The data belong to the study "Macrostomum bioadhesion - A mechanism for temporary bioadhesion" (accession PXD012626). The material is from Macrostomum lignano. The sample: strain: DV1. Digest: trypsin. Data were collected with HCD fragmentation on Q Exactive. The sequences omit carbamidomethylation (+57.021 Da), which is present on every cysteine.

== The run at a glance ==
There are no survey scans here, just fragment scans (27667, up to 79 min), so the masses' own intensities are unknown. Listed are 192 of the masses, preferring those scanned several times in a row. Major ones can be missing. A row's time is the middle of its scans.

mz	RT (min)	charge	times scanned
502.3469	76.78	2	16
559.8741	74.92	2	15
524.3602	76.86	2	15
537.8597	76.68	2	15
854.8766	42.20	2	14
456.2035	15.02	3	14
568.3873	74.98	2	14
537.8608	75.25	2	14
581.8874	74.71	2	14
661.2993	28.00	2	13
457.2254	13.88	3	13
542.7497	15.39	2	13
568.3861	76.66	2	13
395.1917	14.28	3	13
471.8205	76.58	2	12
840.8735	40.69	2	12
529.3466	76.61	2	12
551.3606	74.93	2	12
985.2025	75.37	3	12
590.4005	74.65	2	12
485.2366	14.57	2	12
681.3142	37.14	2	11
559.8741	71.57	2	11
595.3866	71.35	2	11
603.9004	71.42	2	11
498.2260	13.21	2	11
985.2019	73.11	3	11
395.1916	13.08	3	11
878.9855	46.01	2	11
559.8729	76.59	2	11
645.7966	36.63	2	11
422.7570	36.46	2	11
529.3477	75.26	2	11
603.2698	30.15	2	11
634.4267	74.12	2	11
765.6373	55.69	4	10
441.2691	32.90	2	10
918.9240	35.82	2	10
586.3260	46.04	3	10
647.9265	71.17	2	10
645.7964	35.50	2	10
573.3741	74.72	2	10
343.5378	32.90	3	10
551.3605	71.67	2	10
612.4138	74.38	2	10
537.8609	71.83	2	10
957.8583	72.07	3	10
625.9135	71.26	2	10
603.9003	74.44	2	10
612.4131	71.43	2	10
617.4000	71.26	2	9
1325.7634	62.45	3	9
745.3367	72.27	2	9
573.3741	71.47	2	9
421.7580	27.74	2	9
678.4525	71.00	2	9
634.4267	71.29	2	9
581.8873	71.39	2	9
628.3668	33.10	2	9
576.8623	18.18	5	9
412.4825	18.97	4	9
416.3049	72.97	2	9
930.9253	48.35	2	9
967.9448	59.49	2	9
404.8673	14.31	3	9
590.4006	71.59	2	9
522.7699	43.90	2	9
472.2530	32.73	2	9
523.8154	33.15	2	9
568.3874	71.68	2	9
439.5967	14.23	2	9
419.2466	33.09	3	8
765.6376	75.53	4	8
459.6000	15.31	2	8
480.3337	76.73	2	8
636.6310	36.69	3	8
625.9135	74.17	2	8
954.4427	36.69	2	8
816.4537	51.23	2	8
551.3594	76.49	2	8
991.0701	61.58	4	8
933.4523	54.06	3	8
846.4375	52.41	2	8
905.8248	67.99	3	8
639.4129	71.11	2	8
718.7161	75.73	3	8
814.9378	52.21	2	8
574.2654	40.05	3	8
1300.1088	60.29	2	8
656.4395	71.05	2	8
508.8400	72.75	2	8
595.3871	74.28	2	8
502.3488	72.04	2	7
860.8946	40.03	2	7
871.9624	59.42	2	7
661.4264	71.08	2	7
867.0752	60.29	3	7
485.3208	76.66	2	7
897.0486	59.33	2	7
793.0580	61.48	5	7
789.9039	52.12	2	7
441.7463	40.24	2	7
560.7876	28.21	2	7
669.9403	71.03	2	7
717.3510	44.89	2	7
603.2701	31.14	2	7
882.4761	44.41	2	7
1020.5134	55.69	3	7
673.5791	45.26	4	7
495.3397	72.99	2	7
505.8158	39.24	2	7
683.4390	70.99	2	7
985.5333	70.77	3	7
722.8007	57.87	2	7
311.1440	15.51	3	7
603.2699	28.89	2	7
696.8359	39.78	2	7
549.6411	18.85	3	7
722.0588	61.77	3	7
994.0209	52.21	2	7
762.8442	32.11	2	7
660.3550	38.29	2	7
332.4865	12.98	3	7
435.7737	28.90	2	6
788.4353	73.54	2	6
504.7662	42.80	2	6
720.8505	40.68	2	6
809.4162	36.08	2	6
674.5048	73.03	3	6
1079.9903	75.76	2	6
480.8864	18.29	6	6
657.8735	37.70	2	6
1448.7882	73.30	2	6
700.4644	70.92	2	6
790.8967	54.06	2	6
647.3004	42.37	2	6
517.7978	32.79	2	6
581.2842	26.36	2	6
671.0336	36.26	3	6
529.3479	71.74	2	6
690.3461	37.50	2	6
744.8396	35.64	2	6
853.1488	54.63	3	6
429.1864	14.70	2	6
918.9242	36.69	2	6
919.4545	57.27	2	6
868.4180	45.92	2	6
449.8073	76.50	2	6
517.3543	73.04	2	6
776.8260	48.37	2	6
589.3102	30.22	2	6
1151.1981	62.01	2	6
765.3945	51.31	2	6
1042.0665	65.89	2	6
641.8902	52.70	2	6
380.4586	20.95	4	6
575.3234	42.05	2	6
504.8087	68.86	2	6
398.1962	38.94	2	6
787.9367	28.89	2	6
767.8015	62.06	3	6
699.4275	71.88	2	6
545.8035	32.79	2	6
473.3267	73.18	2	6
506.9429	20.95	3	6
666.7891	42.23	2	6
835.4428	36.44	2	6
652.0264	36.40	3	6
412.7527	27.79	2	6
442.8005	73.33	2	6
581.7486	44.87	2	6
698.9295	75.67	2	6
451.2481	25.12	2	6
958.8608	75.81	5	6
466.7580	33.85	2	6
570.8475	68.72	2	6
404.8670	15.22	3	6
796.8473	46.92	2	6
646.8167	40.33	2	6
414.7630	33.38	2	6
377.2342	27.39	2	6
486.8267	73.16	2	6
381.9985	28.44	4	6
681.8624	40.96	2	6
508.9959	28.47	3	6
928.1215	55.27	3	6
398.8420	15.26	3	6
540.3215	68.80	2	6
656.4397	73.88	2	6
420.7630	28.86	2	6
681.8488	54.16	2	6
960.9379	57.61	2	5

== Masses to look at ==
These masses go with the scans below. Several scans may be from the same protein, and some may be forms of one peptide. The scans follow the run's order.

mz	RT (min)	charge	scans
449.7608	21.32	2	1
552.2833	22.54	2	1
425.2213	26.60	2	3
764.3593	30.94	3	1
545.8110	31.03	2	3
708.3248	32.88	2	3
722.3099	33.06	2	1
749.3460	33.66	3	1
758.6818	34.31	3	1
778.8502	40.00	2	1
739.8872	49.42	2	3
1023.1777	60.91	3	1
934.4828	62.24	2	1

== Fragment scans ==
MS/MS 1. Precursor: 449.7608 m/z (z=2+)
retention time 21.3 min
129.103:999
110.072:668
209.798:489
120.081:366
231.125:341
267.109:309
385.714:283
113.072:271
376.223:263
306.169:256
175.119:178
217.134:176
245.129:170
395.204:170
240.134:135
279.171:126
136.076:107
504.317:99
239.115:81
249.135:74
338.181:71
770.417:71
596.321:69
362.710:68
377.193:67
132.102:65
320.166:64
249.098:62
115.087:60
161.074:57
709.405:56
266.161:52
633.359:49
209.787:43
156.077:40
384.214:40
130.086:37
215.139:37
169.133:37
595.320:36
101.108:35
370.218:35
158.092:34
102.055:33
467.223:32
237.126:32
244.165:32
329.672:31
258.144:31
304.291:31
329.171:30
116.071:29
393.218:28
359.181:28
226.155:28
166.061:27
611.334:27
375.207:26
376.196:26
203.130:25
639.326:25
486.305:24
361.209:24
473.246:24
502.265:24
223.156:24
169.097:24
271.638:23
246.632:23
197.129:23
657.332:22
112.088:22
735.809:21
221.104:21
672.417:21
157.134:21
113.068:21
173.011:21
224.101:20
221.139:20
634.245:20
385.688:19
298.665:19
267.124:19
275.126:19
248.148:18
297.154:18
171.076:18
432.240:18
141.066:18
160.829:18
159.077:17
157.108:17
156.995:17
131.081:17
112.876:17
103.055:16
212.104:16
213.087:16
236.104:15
Shortlist:
1. KHEKPFL, probability 99%
Assigned peaks: a1 101.108, imm(E) 102.055, imm(H) 110.072, imm(F) 120.081, y1 132.102, b2-18 248.148, b2-17 249.135, b2 266.161, y2 279.171, b6-18^2 375.207, y3 376.223, b3-18 377.193, b6^2 384.214, y6^2 385.714, b3 395.204, y4-18 486.305, int EKPF 502.265, y4 504.317, y5 633.359, y6 770.417

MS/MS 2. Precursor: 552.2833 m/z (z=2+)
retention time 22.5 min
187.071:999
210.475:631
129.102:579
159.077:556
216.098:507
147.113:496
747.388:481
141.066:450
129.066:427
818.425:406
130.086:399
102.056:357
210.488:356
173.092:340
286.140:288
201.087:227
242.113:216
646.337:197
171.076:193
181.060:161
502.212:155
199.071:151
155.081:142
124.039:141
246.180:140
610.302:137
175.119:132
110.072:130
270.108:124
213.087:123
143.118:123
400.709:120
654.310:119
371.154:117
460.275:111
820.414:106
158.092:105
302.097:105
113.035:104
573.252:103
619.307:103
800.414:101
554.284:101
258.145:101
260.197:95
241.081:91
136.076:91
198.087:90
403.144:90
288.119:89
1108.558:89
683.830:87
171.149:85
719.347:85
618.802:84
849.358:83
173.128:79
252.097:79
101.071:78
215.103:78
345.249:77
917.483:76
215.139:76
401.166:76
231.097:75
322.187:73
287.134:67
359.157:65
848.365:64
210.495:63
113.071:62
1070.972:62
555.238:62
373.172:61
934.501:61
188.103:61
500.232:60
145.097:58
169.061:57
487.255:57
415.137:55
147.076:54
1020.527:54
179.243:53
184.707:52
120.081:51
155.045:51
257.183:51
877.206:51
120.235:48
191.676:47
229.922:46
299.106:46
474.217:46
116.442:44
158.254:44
Shortlist:
1. GEVATGEDVVK, probability 99%
Assigned peaks: imm(E) 102.056, y1-18 129.102, y1-17 130.086, y1 147.113, a2 159.077, b2-18 169.061, b2 187.071, y2 246.180, a3 258.145, int TGE-18 270.108, b3 286.140, int TGE 288.119, int GED 302.097, y3 345.249, int ATGE 359.157, y8-18^2 400.709, int GEDV 401.166, int TGED 403.144, y4 460.275, y6 646.337, y7 747.388, y8-18 800.414, y8 818.425

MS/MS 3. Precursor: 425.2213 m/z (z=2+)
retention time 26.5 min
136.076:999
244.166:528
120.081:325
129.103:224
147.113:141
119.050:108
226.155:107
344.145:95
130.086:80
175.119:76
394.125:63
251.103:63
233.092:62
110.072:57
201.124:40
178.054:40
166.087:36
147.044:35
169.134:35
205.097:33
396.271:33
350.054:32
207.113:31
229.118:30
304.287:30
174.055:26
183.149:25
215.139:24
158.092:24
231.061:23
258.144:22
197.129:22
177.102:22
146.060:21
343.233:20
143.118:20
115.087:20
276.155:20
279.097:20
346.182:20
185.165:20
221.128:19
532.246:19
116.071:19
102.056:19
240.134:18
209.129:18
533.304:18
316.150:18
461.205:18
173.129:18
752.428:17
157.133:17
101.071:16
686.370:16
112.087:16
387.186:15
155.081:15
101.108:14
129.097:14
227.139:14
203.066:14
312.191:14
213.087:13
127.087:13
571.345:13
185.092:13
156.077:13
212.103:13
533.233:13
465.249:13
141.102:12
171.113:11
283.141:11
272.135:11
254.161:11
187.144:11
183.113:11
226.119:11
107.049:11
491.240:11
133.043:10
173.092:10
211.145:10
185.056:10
Shortlist:
1. YDDLVPK, probability 99%
Assigned peaks: imm(K) 101.108, y1-18 129.103, y1-17 130.086, imm(Y) 136.076, y1 147.113, int VP-28 169.134, int VP 197.129, int DL-28 201.124, int DD-28 203.066, y2-18 226.155, y2-17 227.139, int DL 229.118, int DD 231.061, y2 244.166, a2 251.103, b2 279.097, y3 343.233, int DDL 344.145, b3 394.125, y5 571.345, y6 686.370

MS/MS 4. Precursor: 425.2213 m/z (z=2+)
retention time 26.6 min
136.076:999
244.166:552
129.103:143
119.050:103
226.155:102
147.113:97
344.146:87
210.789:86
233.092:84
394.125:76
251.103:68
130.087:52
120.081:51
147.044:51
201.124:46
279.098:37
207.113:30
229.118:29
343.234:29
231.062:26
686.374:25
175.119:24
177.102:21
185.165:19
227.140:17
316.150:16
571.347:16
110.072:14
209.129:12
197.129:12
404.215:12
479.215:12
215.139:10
The same precursor as scan 3 and at about the same time. Recurring here: scan 3's b2, b3, y1, y2, y3, y5 and y6.
Shortlist:
1. YDDLVPK, probability 99%
Assigned peaks: y1-18 129.103, y1-17 130.087, imm(Y) 136.076, y1 147.113, int VP 197.129, int DL-28 201.124, y2-18 226.155, y2-17 227.140, int DL 229.118, int DD 231.062, y2 244.166, a2 251.103, b2 279.098, y3 343.234, int DDL 344.146, b3 394.125, y5 571.347, y6 686.374

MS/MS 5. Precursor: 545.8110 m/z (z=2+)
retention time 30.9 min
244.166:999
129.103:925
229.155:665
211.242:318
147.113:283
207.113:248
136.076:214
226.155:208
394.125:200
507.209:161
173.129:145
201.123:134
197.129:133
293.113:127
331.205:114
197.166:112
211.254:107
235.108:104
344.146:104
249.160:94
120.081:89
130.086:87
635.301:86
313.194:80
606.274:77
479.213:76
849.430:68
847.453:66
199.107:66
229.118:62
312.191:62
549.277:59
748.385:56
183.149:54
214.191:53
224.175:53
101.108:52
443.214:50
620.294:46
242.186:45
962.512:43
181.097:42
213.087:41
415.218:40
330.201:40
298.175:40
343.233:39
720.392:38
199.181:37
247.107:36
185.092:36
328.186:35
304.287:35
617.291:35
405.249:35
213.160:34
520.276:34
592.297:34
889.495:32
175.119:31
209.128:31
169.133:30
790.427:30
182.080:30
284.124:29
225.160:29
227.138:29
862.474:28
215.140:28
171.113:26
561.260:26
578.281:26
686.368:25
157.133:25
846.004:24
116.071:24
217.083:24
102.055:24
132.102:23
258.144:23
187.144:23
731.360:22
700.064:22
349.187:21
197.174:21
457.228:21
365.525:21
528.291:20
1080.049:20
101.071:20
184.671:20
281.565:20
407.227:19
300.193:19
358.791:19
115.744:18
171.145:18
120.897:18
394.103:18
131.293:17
Compared with scan 3, the neutral mass is about 241.18 Da heavier. Recurring here: that scan's y1, y2, y3 and y6. Moved by the same mass: scan 3's b2 to 520.276 (b4 here), b3 to 635.301 (b5 here).
Shortlist:
1. KLYDDLVPK, probability 99%
Assigned peaks: a1 101.108, y1-18 129.103, y1-17 130.086, imm(Y) 136.076, y1 147.113, a2 214.191, b2-18 224.175, b2-17 225.160, y2-18 226.155, y2-17 227.138, b2 242.186, y2 244.166, int DLV 328.186, y3 343.233, int DDL 344.146, int YDD 394.125, b3 405.249, int DDLV 443.214, int LYDD 507.209, b4 520.276, b5-18 617.291, b5 635.301, y6 686.368, a6 720.392, b6-17 731.360, b6 748.385, b7 847.453, y7 849.430, y8 962.512

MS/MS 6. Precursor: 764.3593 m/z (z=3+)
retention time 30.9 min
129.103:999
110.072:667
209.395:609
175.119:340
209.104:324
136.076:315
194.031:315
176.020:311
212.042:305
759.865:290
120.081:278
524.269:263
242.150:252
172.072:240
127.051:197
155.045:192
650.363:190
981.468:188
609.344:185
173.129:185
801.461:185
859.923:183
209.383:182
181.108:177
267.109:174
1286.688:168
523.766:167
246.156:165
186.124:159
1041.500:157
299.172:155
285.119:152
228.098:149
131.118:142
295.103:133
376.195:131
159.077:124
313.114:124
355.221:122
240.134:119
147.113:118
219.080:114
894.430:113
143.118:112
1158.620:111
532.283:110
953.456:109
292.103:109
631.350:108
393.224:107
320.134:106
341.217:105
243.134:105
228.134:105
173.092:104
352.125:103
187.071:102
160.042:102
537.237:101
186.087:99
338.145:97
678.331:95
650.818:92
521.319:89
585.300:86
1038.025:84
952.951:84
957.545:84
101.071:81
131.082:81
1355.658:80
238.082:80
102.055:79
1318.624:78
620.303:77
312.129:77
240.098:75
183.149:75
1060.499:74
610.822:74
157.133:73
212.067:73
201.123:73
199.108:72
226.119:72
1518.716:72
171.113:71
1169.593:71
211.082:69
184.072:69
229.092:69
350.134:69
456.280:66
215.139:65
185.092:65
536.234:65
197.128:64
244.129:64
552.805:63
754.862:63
Shortlist:
1. GNGTGGESIYGEKFEDEKFAR, probability 99%
Assigned peaks: imm(E) 102.055, imm(F) 120.081, imm(Y) 136.076, b2-17 155.045, b2 172.072, y1 175.119, b3-18 211.082, b3-17 212.067, b3 229.092, y2 246.156, b4-18 312.129, b4-17 313.114, int YGE 350.134, y3-17 376.195, y3 393.224, y4 521.319, y9^2 585.300, y5 650.363, y11^2 678.331, y12^2 759.865, y14^2 859.923, y7 894.430, y16^2 952.951, y16^2 iso1 953.456, y17^2 981.468, y8 1041.500, y19^2 1060.499, y9 1169.593, y11 1355.658, y12 1518.716

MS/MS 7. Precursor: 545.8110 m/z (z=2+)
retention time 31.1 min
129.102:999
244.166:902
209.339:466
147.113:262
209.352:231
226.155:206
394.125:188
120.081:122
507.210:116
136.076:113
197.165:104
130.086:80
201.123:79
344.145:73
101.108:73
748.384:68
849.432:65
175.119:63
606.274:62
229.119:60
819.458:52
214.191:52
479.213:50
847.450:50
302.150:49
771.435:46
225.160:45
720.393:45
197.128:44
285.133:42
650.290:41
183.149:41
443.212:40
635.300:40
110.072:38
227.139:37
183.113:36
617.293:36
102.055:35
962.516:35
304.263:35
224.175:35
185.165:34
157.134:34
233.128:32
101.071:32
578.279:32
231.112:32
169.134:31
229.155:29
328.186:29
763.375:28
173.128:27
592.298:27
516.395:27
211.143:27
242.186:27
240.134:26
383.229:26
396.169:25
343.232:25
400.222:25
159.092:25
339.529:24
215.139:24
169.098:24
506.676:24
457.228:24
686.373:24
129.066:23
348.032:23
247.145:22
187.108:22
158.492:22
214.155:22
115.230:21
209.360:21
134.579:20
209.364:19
The same precursor as scan 5 and at about the same time. Recurring here: scan 5's b6, b7, y1, y2, y3, y6, y7 and y8.
Shortlist:
1. KLYDDLVPK, probability 99%
Assigned peaks: a1 101.108, y1-18 129.102, y1-17 130.086, imm(Y) 136.076, y1 147.113, a2 214.191, b2-18 224.175, b2-17 225.160, y2-18 226.155, y2-17 227.139, b2 242.186, y2 244.166, int DLV 328.186, y3 343.232, int DDL 344.145, int YDD 394.125, int DDLV 443.212, int LYDD 507.210, b5-18 617.293, b5 635.300, y6 686.373, a6 720.393, b6 748.384, a7 819.458, b7 847.450, y7 849.432, y8 962.516

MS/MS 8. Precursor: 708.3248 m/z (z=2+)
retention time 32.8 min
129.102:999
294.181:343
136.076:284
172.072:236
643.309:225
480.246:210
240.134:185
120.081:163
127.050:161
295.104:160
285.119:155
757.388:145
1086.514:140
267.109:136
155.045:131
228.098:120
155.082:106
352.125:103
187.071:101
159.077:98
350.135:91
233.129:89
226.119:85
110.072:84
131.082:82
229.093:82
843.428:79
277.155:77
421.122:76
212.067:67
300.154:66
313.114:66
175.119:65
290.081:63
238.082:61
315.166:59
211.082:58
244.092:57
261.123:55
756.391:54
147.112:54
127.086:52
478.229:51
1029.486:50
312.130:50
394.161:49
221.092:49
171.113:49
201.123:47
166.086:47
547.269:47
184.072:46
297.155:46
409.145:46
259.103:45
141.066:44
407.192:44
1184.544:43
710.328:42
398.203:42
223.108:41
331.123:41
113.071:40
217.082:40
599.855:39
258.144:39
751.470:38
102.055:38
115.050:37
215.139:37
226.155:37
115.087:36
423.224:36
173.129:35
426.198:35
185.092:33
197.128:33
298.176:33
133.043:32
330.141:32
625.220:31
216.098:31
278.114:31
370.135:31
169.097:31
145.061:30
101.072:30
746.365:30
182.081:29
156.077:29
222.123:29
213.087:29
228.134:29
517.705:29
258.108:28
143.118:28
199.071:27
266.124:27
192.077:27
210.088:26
Compared with scan 6, the neutral mass is about 875.42 Da lighter. The peaks in common include that scan's b2 and b3. Shifted by that mass: that scan's y11 to 480.246 (y4 here), y12 to 643.309 (y5 here).
Shortlist:
1. GNGTGGESIYGEKF, probability 99%
Assigned peaks: imm(E) 102.055, imm(F) 120.081, imm(Y) 136.076, b2-17 155.045, y1 166.086, b2 172.072, b3-18 211.082, b3-17 212.067, int GTG 216.098, b3 229.093, int GGE 244.092, y2-17 277.155, y2 294.181, int GEK-18 297.155, b4-18 312.130, b4-17 313.114, int GEK 315.166, b4 330.141, int GGES 331.123, int YGE 350.135, b5-17 370.135, y3 423.224, y8-17^2 478.229, y4 480.246, y5 643.309, y6 756.391, y7 843.428, y9 1029.486, y10 1086.514

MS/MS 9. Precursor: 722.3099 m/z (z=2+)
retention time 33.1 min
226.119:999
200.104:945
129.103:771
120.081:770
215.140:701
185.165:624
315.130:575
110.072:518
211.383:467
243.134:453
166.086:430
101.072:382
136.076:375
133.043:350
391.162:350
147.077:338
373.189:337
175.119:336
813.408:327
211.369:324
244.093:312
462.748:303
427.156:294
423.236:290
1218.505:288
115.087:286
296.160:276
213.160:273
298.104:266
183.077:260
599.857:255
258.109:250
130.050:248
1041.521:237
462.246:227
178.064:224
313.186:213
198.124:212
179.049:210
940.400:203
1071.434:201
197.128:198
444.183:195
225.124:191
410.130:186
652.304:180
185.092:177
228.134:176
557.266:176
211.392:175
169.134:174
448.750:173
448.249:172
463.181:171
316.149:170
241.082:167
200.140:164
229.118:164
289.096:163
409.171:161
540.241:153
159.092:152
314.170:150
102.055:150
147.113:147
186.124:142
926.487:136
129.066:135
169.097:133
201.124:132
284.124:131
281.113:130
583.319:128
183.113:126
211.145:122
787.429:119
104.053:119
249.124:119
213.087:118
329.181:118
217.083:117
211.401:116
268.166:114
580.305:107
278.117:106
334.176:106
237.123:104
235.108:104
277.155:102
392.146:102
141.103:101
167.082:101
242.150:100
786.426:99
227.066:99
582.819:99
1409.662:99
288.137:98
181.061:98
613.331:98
Shortlist:
1. PQFMCQGGDFTR, probability 75%
Assigned peaks: imm(Q) 101.072, imm(M) 104.053, imm(F) 120.081, imm(C(cam)) 133.043, y1 175.119, a2 198.124, b2 226.119, b3 373.189, y3 423.236, y6 652.304, y8 940.400, y9 1071.434, y10 1218.505

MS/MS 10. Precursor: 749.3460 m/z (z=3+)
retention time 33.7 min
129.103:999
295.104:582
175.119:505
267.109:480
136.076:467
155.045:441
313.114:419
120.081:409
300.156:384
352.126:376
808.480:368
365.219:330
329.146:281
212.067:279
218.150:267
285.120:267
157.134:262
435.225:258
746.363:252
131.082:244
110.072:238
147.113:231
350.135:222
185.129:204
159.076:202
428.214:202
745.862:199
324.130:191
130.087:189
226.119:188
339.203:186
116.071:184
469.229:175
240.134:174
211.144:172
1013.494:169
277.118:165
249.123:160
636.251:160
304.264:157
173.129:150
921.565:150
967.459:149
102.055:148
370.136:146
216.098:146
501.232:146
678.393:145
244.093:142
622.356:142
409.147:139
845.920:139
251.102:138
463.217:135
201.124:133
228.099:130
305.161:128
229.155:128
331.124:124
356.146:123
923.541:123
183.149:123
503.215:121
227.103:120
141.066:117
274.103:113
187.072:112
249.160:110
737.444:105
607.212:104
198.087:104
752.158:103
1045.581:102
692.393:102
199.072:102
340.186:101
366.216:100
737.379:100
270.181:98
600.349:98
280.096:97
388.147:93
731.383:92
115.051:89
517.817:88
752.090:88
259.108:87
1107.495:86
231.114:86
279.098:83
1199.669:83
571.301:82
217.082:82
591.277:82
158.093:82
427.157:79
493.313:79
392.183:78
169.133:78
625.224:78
Shortlist:
1. GN(-nh3)GTGGESIYGEKFEDEKFAK, probability 75%
Assigned peaks: imm(E) 102.055, imm(F) 120.081, y1-18 129.103, y1-17 130.087, imm(Y) 136.076, y1 147.113, b2 155.045, int GTG-18 198.087, y2-17 201.124, b3 212.067, int GTG 216.098, y2 218.150, int GGE 244.093, int GES 274.103, a4 285.120, b4-18 295.104, b4 313.114, int GGES 331.124, int YGE 350.135, b5-18 352.126, y3 365.219, b5 370.136, b6-18 409.147, b6 427.157, int IYGE 463.217, y4 493.313, y9^2 571.301, y5 622.356, b8-18 625.224, y6 737.379, y12^2 745.862, y12^2 iso1 746.363, y14^2 845.920, y17^2 967.459, y8 1013.494

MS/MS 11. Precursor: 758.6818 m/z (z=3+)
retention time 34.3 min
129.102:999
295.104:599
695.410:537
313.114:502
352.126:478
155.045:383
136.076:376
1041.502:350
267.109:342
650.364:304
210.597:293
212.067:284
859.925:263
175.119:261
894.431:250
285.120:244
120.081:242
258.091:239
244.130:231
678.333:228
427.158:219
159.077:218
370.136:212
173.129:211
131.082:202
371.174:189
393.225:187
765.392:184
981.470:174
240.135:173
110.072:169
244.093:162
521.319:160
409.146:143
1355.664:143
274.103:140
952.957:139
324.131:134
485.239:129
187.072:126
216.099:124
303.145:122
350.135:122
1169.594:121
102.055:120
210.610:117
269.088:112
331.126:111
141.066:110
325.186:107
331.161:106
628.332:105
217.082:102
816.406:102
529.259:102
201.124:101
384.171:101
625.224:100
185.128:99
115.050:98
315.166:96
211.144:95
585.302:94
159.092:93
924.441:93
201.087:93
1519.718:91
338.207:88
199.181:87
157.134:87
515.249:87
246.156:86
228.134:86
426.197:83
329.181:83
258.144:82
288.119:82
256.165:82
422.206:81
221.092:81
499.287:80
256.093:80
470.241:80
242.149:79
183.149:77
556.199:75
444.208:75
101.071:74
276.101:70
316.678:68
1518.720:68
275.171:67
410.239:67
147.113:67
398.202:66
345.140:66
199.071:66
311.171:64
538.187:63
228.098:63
Compared with scan 6, the neutral mass is about 17.03 Da lighter. The peaks in common include scan 6's y9, y9^2, y11, y11^2, y12, y14^2, y16^2 and y17^2. Moved by the same mass: that scan's b2 to 155.045, b3 to 212.067.
Shortlist:
1. GN(-nh3)GTGGESIYGEKFEDEKFAR, probability 75%
Assigned peaks: imm(E) 102.055, int GG 115.050, imm(F) 120.081, int GT-28 131.082, imm(Y) 136.076, int GT-18 141.066, b2 155.045, int GT 159.077, int SI-28 173.129, y1 175.119, int GE 187.072, int ES-18 199.071, int SI 201.124, b3 212.067, int GTG 216.099, int ES 217.082, int YG 221.092, int EK-18 240.135, int GGE 244.093, y2 246.156, int N(-nh3)GT 256.093, int EK 258.144, int GES 274.103, a4 285.120, b4-18 295.104, b4 313.114, int GEK 315.166, y5-18^2 316.678, int GGES 331.126, int TGGE 345.140, int YGE 350.135, b5-18 352.126, b5 370.136, y3 393.225, b6-18 409.146, b6 427.158, y4 521.319, b7-18 538.187, b7 556.199, y9^2 585.302, b8-18 625.224, y5 650.364, y11^2 678.333, y6 765.392, y13^2 816.406, y14^2 859.925, y7 894.431, y15^2 924.441, y16^2 952.957, y17^2 981.470, y8 1041.502, y9 1169.594, y11 1355.664, y12 1518.720, y12 iso1 1519.718

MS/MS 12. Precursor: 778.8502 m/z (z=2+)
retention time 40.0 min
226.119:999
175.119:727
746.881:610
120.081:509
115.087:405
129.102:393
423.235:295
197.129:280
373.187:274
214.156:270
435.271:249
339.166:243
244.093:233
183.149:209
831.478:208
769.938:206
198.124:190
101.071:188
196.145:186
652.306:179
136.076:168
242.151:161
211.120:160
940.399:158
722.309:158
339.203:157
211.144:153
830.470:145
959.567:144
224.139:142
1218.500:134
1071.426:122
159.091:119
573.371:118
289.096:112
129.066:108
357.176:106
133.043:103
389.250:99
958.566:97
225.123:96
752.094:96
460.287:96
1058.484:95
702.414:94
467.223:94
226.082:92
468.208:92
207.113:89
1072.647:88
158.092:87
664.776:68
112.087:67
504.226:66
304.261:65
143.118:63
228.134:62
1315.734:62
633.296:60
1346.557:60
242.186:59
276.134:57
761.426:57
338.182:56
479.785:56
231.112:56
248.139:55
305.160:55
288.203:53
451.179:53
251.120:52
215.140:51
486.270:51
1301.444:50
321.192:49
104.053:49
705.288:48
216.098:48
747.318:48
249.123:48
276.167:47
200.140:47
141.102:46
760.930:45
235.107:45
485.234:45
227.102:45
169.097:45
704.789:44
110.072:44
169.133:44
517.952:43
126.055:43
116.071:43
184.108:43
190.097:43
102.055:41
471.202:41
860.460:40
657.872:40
Shortlist:
1. IPQFMCQGGDFTR, probability 99%
Assigned peaks: imm(Q) 101.071, imm(M) 104.053, imm(R-17) 112.087, imm(F) 120.081, imm(C(cam)) 133.043, y1-17 158.092, y1 175.119, a2 183.149, b2 211.144, y2 276.167, b3-18 321.192, b3 339.203, int PQF 373.187, y3 423.235, b4 486.270, int PQFM 504.226, y6 652.306, y11-18^2 664.776, y12^2 722.309, y8 940.399, y9 1071.426, y10 1218.500, y11 1346.557

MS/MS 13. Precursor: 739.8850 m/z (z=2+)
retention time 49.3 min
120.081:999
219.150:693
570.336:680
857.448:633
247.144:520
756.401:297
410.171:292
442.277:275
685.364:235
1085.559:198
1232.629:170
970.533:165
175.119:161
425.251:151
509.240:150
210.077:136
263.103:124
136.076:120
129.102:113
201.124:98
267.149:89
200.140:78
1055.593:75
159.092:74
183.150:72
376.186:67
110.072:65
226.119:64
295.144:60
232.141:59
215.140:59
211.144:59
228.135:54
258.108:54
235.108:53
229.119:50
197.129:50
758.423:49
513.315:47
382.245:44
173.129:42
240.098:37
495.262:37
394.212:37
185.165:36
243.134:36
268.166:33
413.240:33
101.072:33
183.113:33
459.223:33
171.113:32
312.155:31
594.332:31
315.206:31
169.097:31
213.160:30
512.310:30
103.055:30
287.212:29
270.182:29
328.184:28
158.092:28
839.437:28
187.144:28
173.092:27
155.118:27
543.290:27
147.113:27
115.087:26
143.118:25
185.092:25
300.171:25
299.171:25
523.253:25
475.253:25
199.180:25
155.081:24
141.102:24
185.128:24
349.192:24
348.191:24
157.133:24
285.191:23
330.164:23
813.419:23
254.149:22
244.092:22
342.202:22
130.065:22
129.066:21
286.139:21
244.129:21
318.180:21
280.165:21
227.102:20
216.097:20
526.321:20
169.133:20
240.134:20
Shortlist:
1. VFFDITADGAPLGR, probability 99%
Assigned peaks: int GA-28 101.072, imm(F) 120.081, int GA 129.066, int AP-28 141.102, int LG-28 143.118, int TA-18 155.081, y1-17 158.092, int AP 169.097, int LG 171.113, int TA 173.092, y1 175.119, int PL-28 183.150, int IT-28 187.144, int IT-18 197.129, int DI-28 201.124, int PL 211.144, int IT 215.140, a2 219.150, int GAP 226.119, int DI 229.119, y2 232.141, int FD-28 235.108, int ADG 244.092, b2 247.144, int FD 263.103, int FF-28 267.149, int PLG 268.166, int FF 295.144, int DIT-18 312.155, int DIT 330.164, int FDI 376.186, b3 394.212, int FFD 410.171, y4-17 425.251, y4 442.277, b4 509.240, y5 513.315, int FFDI 523.253, y6 570.336, y7 685.364, y8 756.401, y9-18 839.437, y9 857.448, y10 970.533, y11 1085.559, y12 1232.629

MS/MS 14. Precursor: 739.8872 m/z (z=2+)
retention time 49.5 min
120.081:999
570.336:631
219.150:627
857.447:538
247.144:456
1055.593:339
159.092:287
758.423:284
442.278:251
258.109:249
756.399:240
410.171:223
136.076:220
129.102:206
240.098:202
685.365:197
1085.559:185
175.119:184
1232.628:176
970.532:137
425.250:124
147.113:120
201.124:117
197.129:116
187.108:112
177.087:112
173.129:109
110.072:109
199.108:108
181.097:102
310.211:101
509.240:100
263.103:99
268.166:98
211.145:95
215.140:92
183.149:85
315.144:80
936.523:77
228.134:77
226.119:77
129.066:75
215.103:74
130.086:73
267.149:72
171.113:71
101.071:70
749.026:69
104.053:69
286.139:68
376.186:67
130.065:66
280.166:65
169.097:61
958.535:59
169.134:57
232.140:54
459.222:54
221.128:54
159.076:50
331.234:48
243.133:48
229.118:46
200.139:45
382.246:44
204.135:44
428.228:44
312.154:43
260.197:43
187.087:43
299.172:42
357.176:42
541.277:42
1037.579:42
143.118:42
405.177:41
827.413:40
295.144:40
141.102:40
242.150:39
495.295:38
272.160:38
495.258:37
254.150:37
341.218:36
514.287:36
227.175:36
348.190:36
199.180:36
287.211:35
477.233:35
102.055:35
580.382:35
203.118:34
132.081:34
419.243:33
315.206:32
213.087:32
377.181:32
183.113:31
The same precursor as scan 13 and at about the same time. Shared peaks include scan 13's y4, y6, y7, y8, y9, y10, y11 and y12.
Shortlist:
1. VFFDITADGAPLGR, probability 99%
Assigned peaks: int GA-28 101.071, imm(F) 120.081, int GA 129.066, int AP-28 141.102, int LG-28 143.118, int AP 169.097, int LG 171.113, y1 175.119, int PL-28 183.149, int IT-18 197.129, int DI-28 201.124, int PL 211.145, int IT 215.140, a2 219.150, int GAP 226.119, int DI 229.118, y2 232.140, b2 247.144, int FD 263.103, int FF-28 267.149, int PLG 268.166, int FF 295.144, int FDI 376.186, int FFD 410.171, y4-17 425.250, y4 442.278, int FDIT 477.233, b4 509.240, y6 570.336, y7 685.365, y8 756.399, y9 857.447, y10 970.532, y11 1085.559, y12 1232.628

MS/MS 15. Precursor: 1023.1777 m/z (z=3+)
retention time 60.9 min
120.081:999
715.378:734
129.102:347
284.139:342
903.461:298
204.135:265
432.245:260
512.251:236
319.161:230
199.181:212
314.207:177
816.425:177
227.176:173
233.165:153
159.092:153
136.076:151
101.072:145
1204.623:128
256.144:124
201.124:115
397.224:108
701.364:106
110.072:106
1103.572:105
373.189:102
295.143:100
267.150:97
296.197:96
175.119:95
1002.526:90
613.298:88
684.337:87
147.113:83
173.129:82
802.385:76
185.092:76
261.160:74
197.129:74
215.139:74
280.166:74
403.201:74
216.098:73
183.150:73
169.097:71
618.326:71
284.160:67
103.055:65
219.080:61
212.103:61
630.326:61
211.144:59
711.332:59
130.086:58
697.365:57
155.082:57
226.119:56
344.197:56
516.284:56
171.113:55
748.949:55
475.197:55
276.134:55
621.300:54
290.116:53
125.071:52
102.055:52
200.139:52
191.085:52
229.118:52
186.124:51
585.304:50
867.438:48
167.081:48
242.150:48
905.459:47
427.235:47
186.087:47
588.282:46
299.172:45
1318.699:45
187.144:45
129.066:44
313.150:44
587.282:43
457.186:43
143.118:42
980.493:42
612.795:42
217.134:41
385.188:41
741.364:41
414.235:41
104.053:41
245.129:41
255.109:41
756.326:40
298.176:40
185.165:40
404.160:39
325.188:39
Shortlist:
1. LLSMANAGPNTNGSQFFITTVSTPWLDGK, probability 99%
Assigned peaks: imm(Q) 101.072, imm(M) 104.053, imm(F) 120.081, int AG 129.066, y1-18 129.102, y1-17 130.086, y1 147.113, int GP 155.082, imm(W) 159.092, int LS-28 173.129, int AN 186.087, y2-18 186.124, int IT-28 187.144, int SM-28 191.085, int IT-18 197.129, a2 199.181, int LS 201.124, y2 204.135, int PN 212.103, int IT 215.139, int NT 216.098, int SM 219.080, int AGP 226.119, b2 227.176, int LD 229.118, int FI-28 233.165, int PW-28 256.144, int FI 261.160, int FF-28 267.150, int QF 276.134, int PW 284.139, int SMA 290.116, int FF 295.143, b3-18 296.197, int PNT 313.150, b3 314.207, y3 319.161, int TPW 385.188, int PWL 397.224, int LSMA 403.201, int SMAN 404.160, y4-18 414.235, b4-18 427.235, y4 432.245, int PWLD 512.251, b5 516.284, b6-17 613.298, y5 618.326, b6 630.326, b7-17 684.337, y6-18 697.365, b7 701.364, y6 715.378, b8-17 741.364, y7 816.425, y8 903.461, y16-17^2 905.459, y9 1002.526, y10 1103.572, y11 1204.623

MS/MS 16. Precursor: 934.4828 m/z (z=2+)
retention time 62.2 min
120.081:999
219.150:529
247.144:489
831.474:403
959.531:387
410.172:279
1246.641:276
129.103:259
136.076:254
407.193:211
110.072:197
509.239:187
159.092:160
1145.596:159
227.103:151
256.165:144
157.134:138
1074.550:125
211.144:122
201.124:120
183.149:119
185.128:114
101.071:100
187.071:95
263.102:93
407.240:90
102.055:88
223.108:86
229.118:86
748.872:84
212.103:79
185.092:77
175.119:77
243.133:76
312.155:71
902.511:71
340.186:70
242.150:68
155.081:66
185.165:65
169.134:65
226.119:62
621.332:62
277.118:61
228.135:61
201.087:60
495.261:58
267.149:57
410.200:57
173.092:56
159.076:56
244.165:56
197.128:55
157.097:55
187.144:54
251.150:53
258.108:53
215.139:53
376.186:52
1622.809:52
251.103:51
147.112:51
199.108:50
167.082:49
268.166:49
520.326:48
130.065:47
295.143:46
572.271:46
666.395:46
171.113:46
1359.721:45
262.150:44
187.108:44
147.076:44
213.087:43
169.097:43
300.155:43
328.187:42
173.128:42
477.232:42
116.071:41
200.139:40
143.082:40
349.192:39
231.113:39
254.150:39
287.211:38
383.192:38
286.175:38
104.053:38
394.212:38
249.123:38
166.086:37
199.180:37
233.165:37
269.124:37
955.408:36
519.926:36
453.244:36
Relative to scan 14, the neutral mass is about 389.19 Da heavier. Shared peaks include scan 14's b2 and b4. Shifted by that mass: that scan's y2 to 621.332 (y5 here), y4 to 831.474 (y7 here), y6 to 959.531 (y9 here), y7 to 1074.550 (y10 here), y8 to 1145.596 (y11 here).
Shortlist:
1. VFFDITADGAPLGRIEF, probability 99%
Assigned peaks: imm(E) 102.055, imm(F) 120.081, y1 166.086, a2 219.150, int GAP 226.119, b2 247.144, int PLG 268.166, y2-18 277.118, int ITA 286.175, int FDI 376.186, b3 394.212, int FFD 410.172, int FDIT 477.232, b4 509.239, y5 621.332, int PLGRIE 666.395, y7 831.474, y8 902.511, y9 959.531, y10 1074.550, y11 1145.596, y12 1246.641, y13 1359.721

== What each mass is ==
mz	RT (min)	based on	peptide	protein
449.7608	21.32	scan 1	KHEKPFL	peptidylprolyl isomerase (A0A1I8I3L9)
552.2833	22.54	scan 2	GEVATGEDVVK	a variant or close relative of peptidylprolyl isomerase (A0A1I8I3L9)
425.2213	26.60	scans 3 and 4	YDDLVPK	peptidylprolyl isomerase (A0A1I8I3L9)
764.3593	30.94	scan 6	GNGTGGESIYGEKFEDEKFAR	peptidylprolyl isomerase (A0A1I8I3L9)
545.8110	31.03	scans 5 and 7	KLYDDLVPK	peptidylprolyl isomerase (A0A1I8I3L9)
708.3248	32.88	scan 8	GNGTGGESIYGEKF	peptidylprolyl isomerase (A0A1I8I3L9)
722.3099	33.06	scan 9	PQFMCQGGDFTR (uncertain)	peptidylprolyl isomerase (A0A1I8I3L9), if the peptide is right
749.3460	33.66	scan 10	GN(-nh3)GTGGESIYGEKFEDEKFAK (uncertain)	a variant or close relative of peptidylprolyl isomerase (A0A1I8I3L9), if the peptide is right
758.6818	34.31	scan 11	GN(-nh3)GTGGESIYGEKFEDEKFAR (uncertain)	peptidylprolyl isomerase (A0A1I8I3L9), if the peptide is right
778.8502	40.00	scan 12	IPQFMCQGGDFTR	peptidylprolyl isomerase (A0A1I8I3L9)
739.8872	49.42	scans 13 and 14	VFFDITADGAPLGR	peptidylprolyl isomerase (A0A1I8I3L9)
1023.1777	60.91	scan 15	LLSMANAGPNTNGSQFFITTVSTPWLDGK	peptidylprolyl isomerase (A0A1I8I3L9)
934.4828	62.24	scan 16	VFFDITADGAPLGRIEF	peptidylprolyl isomerase (A0A1I8I3L9)

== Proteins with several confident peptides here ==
- Scans 1, 2, 3, 4, 5, 6, 7, 8, 12, 13, 14, 15 and 16: 10 peptides of peptidylprolyl isomerase (A0A1I8I3L9) or of its close relatives. Scans 9, 10 and 11 may belong here too.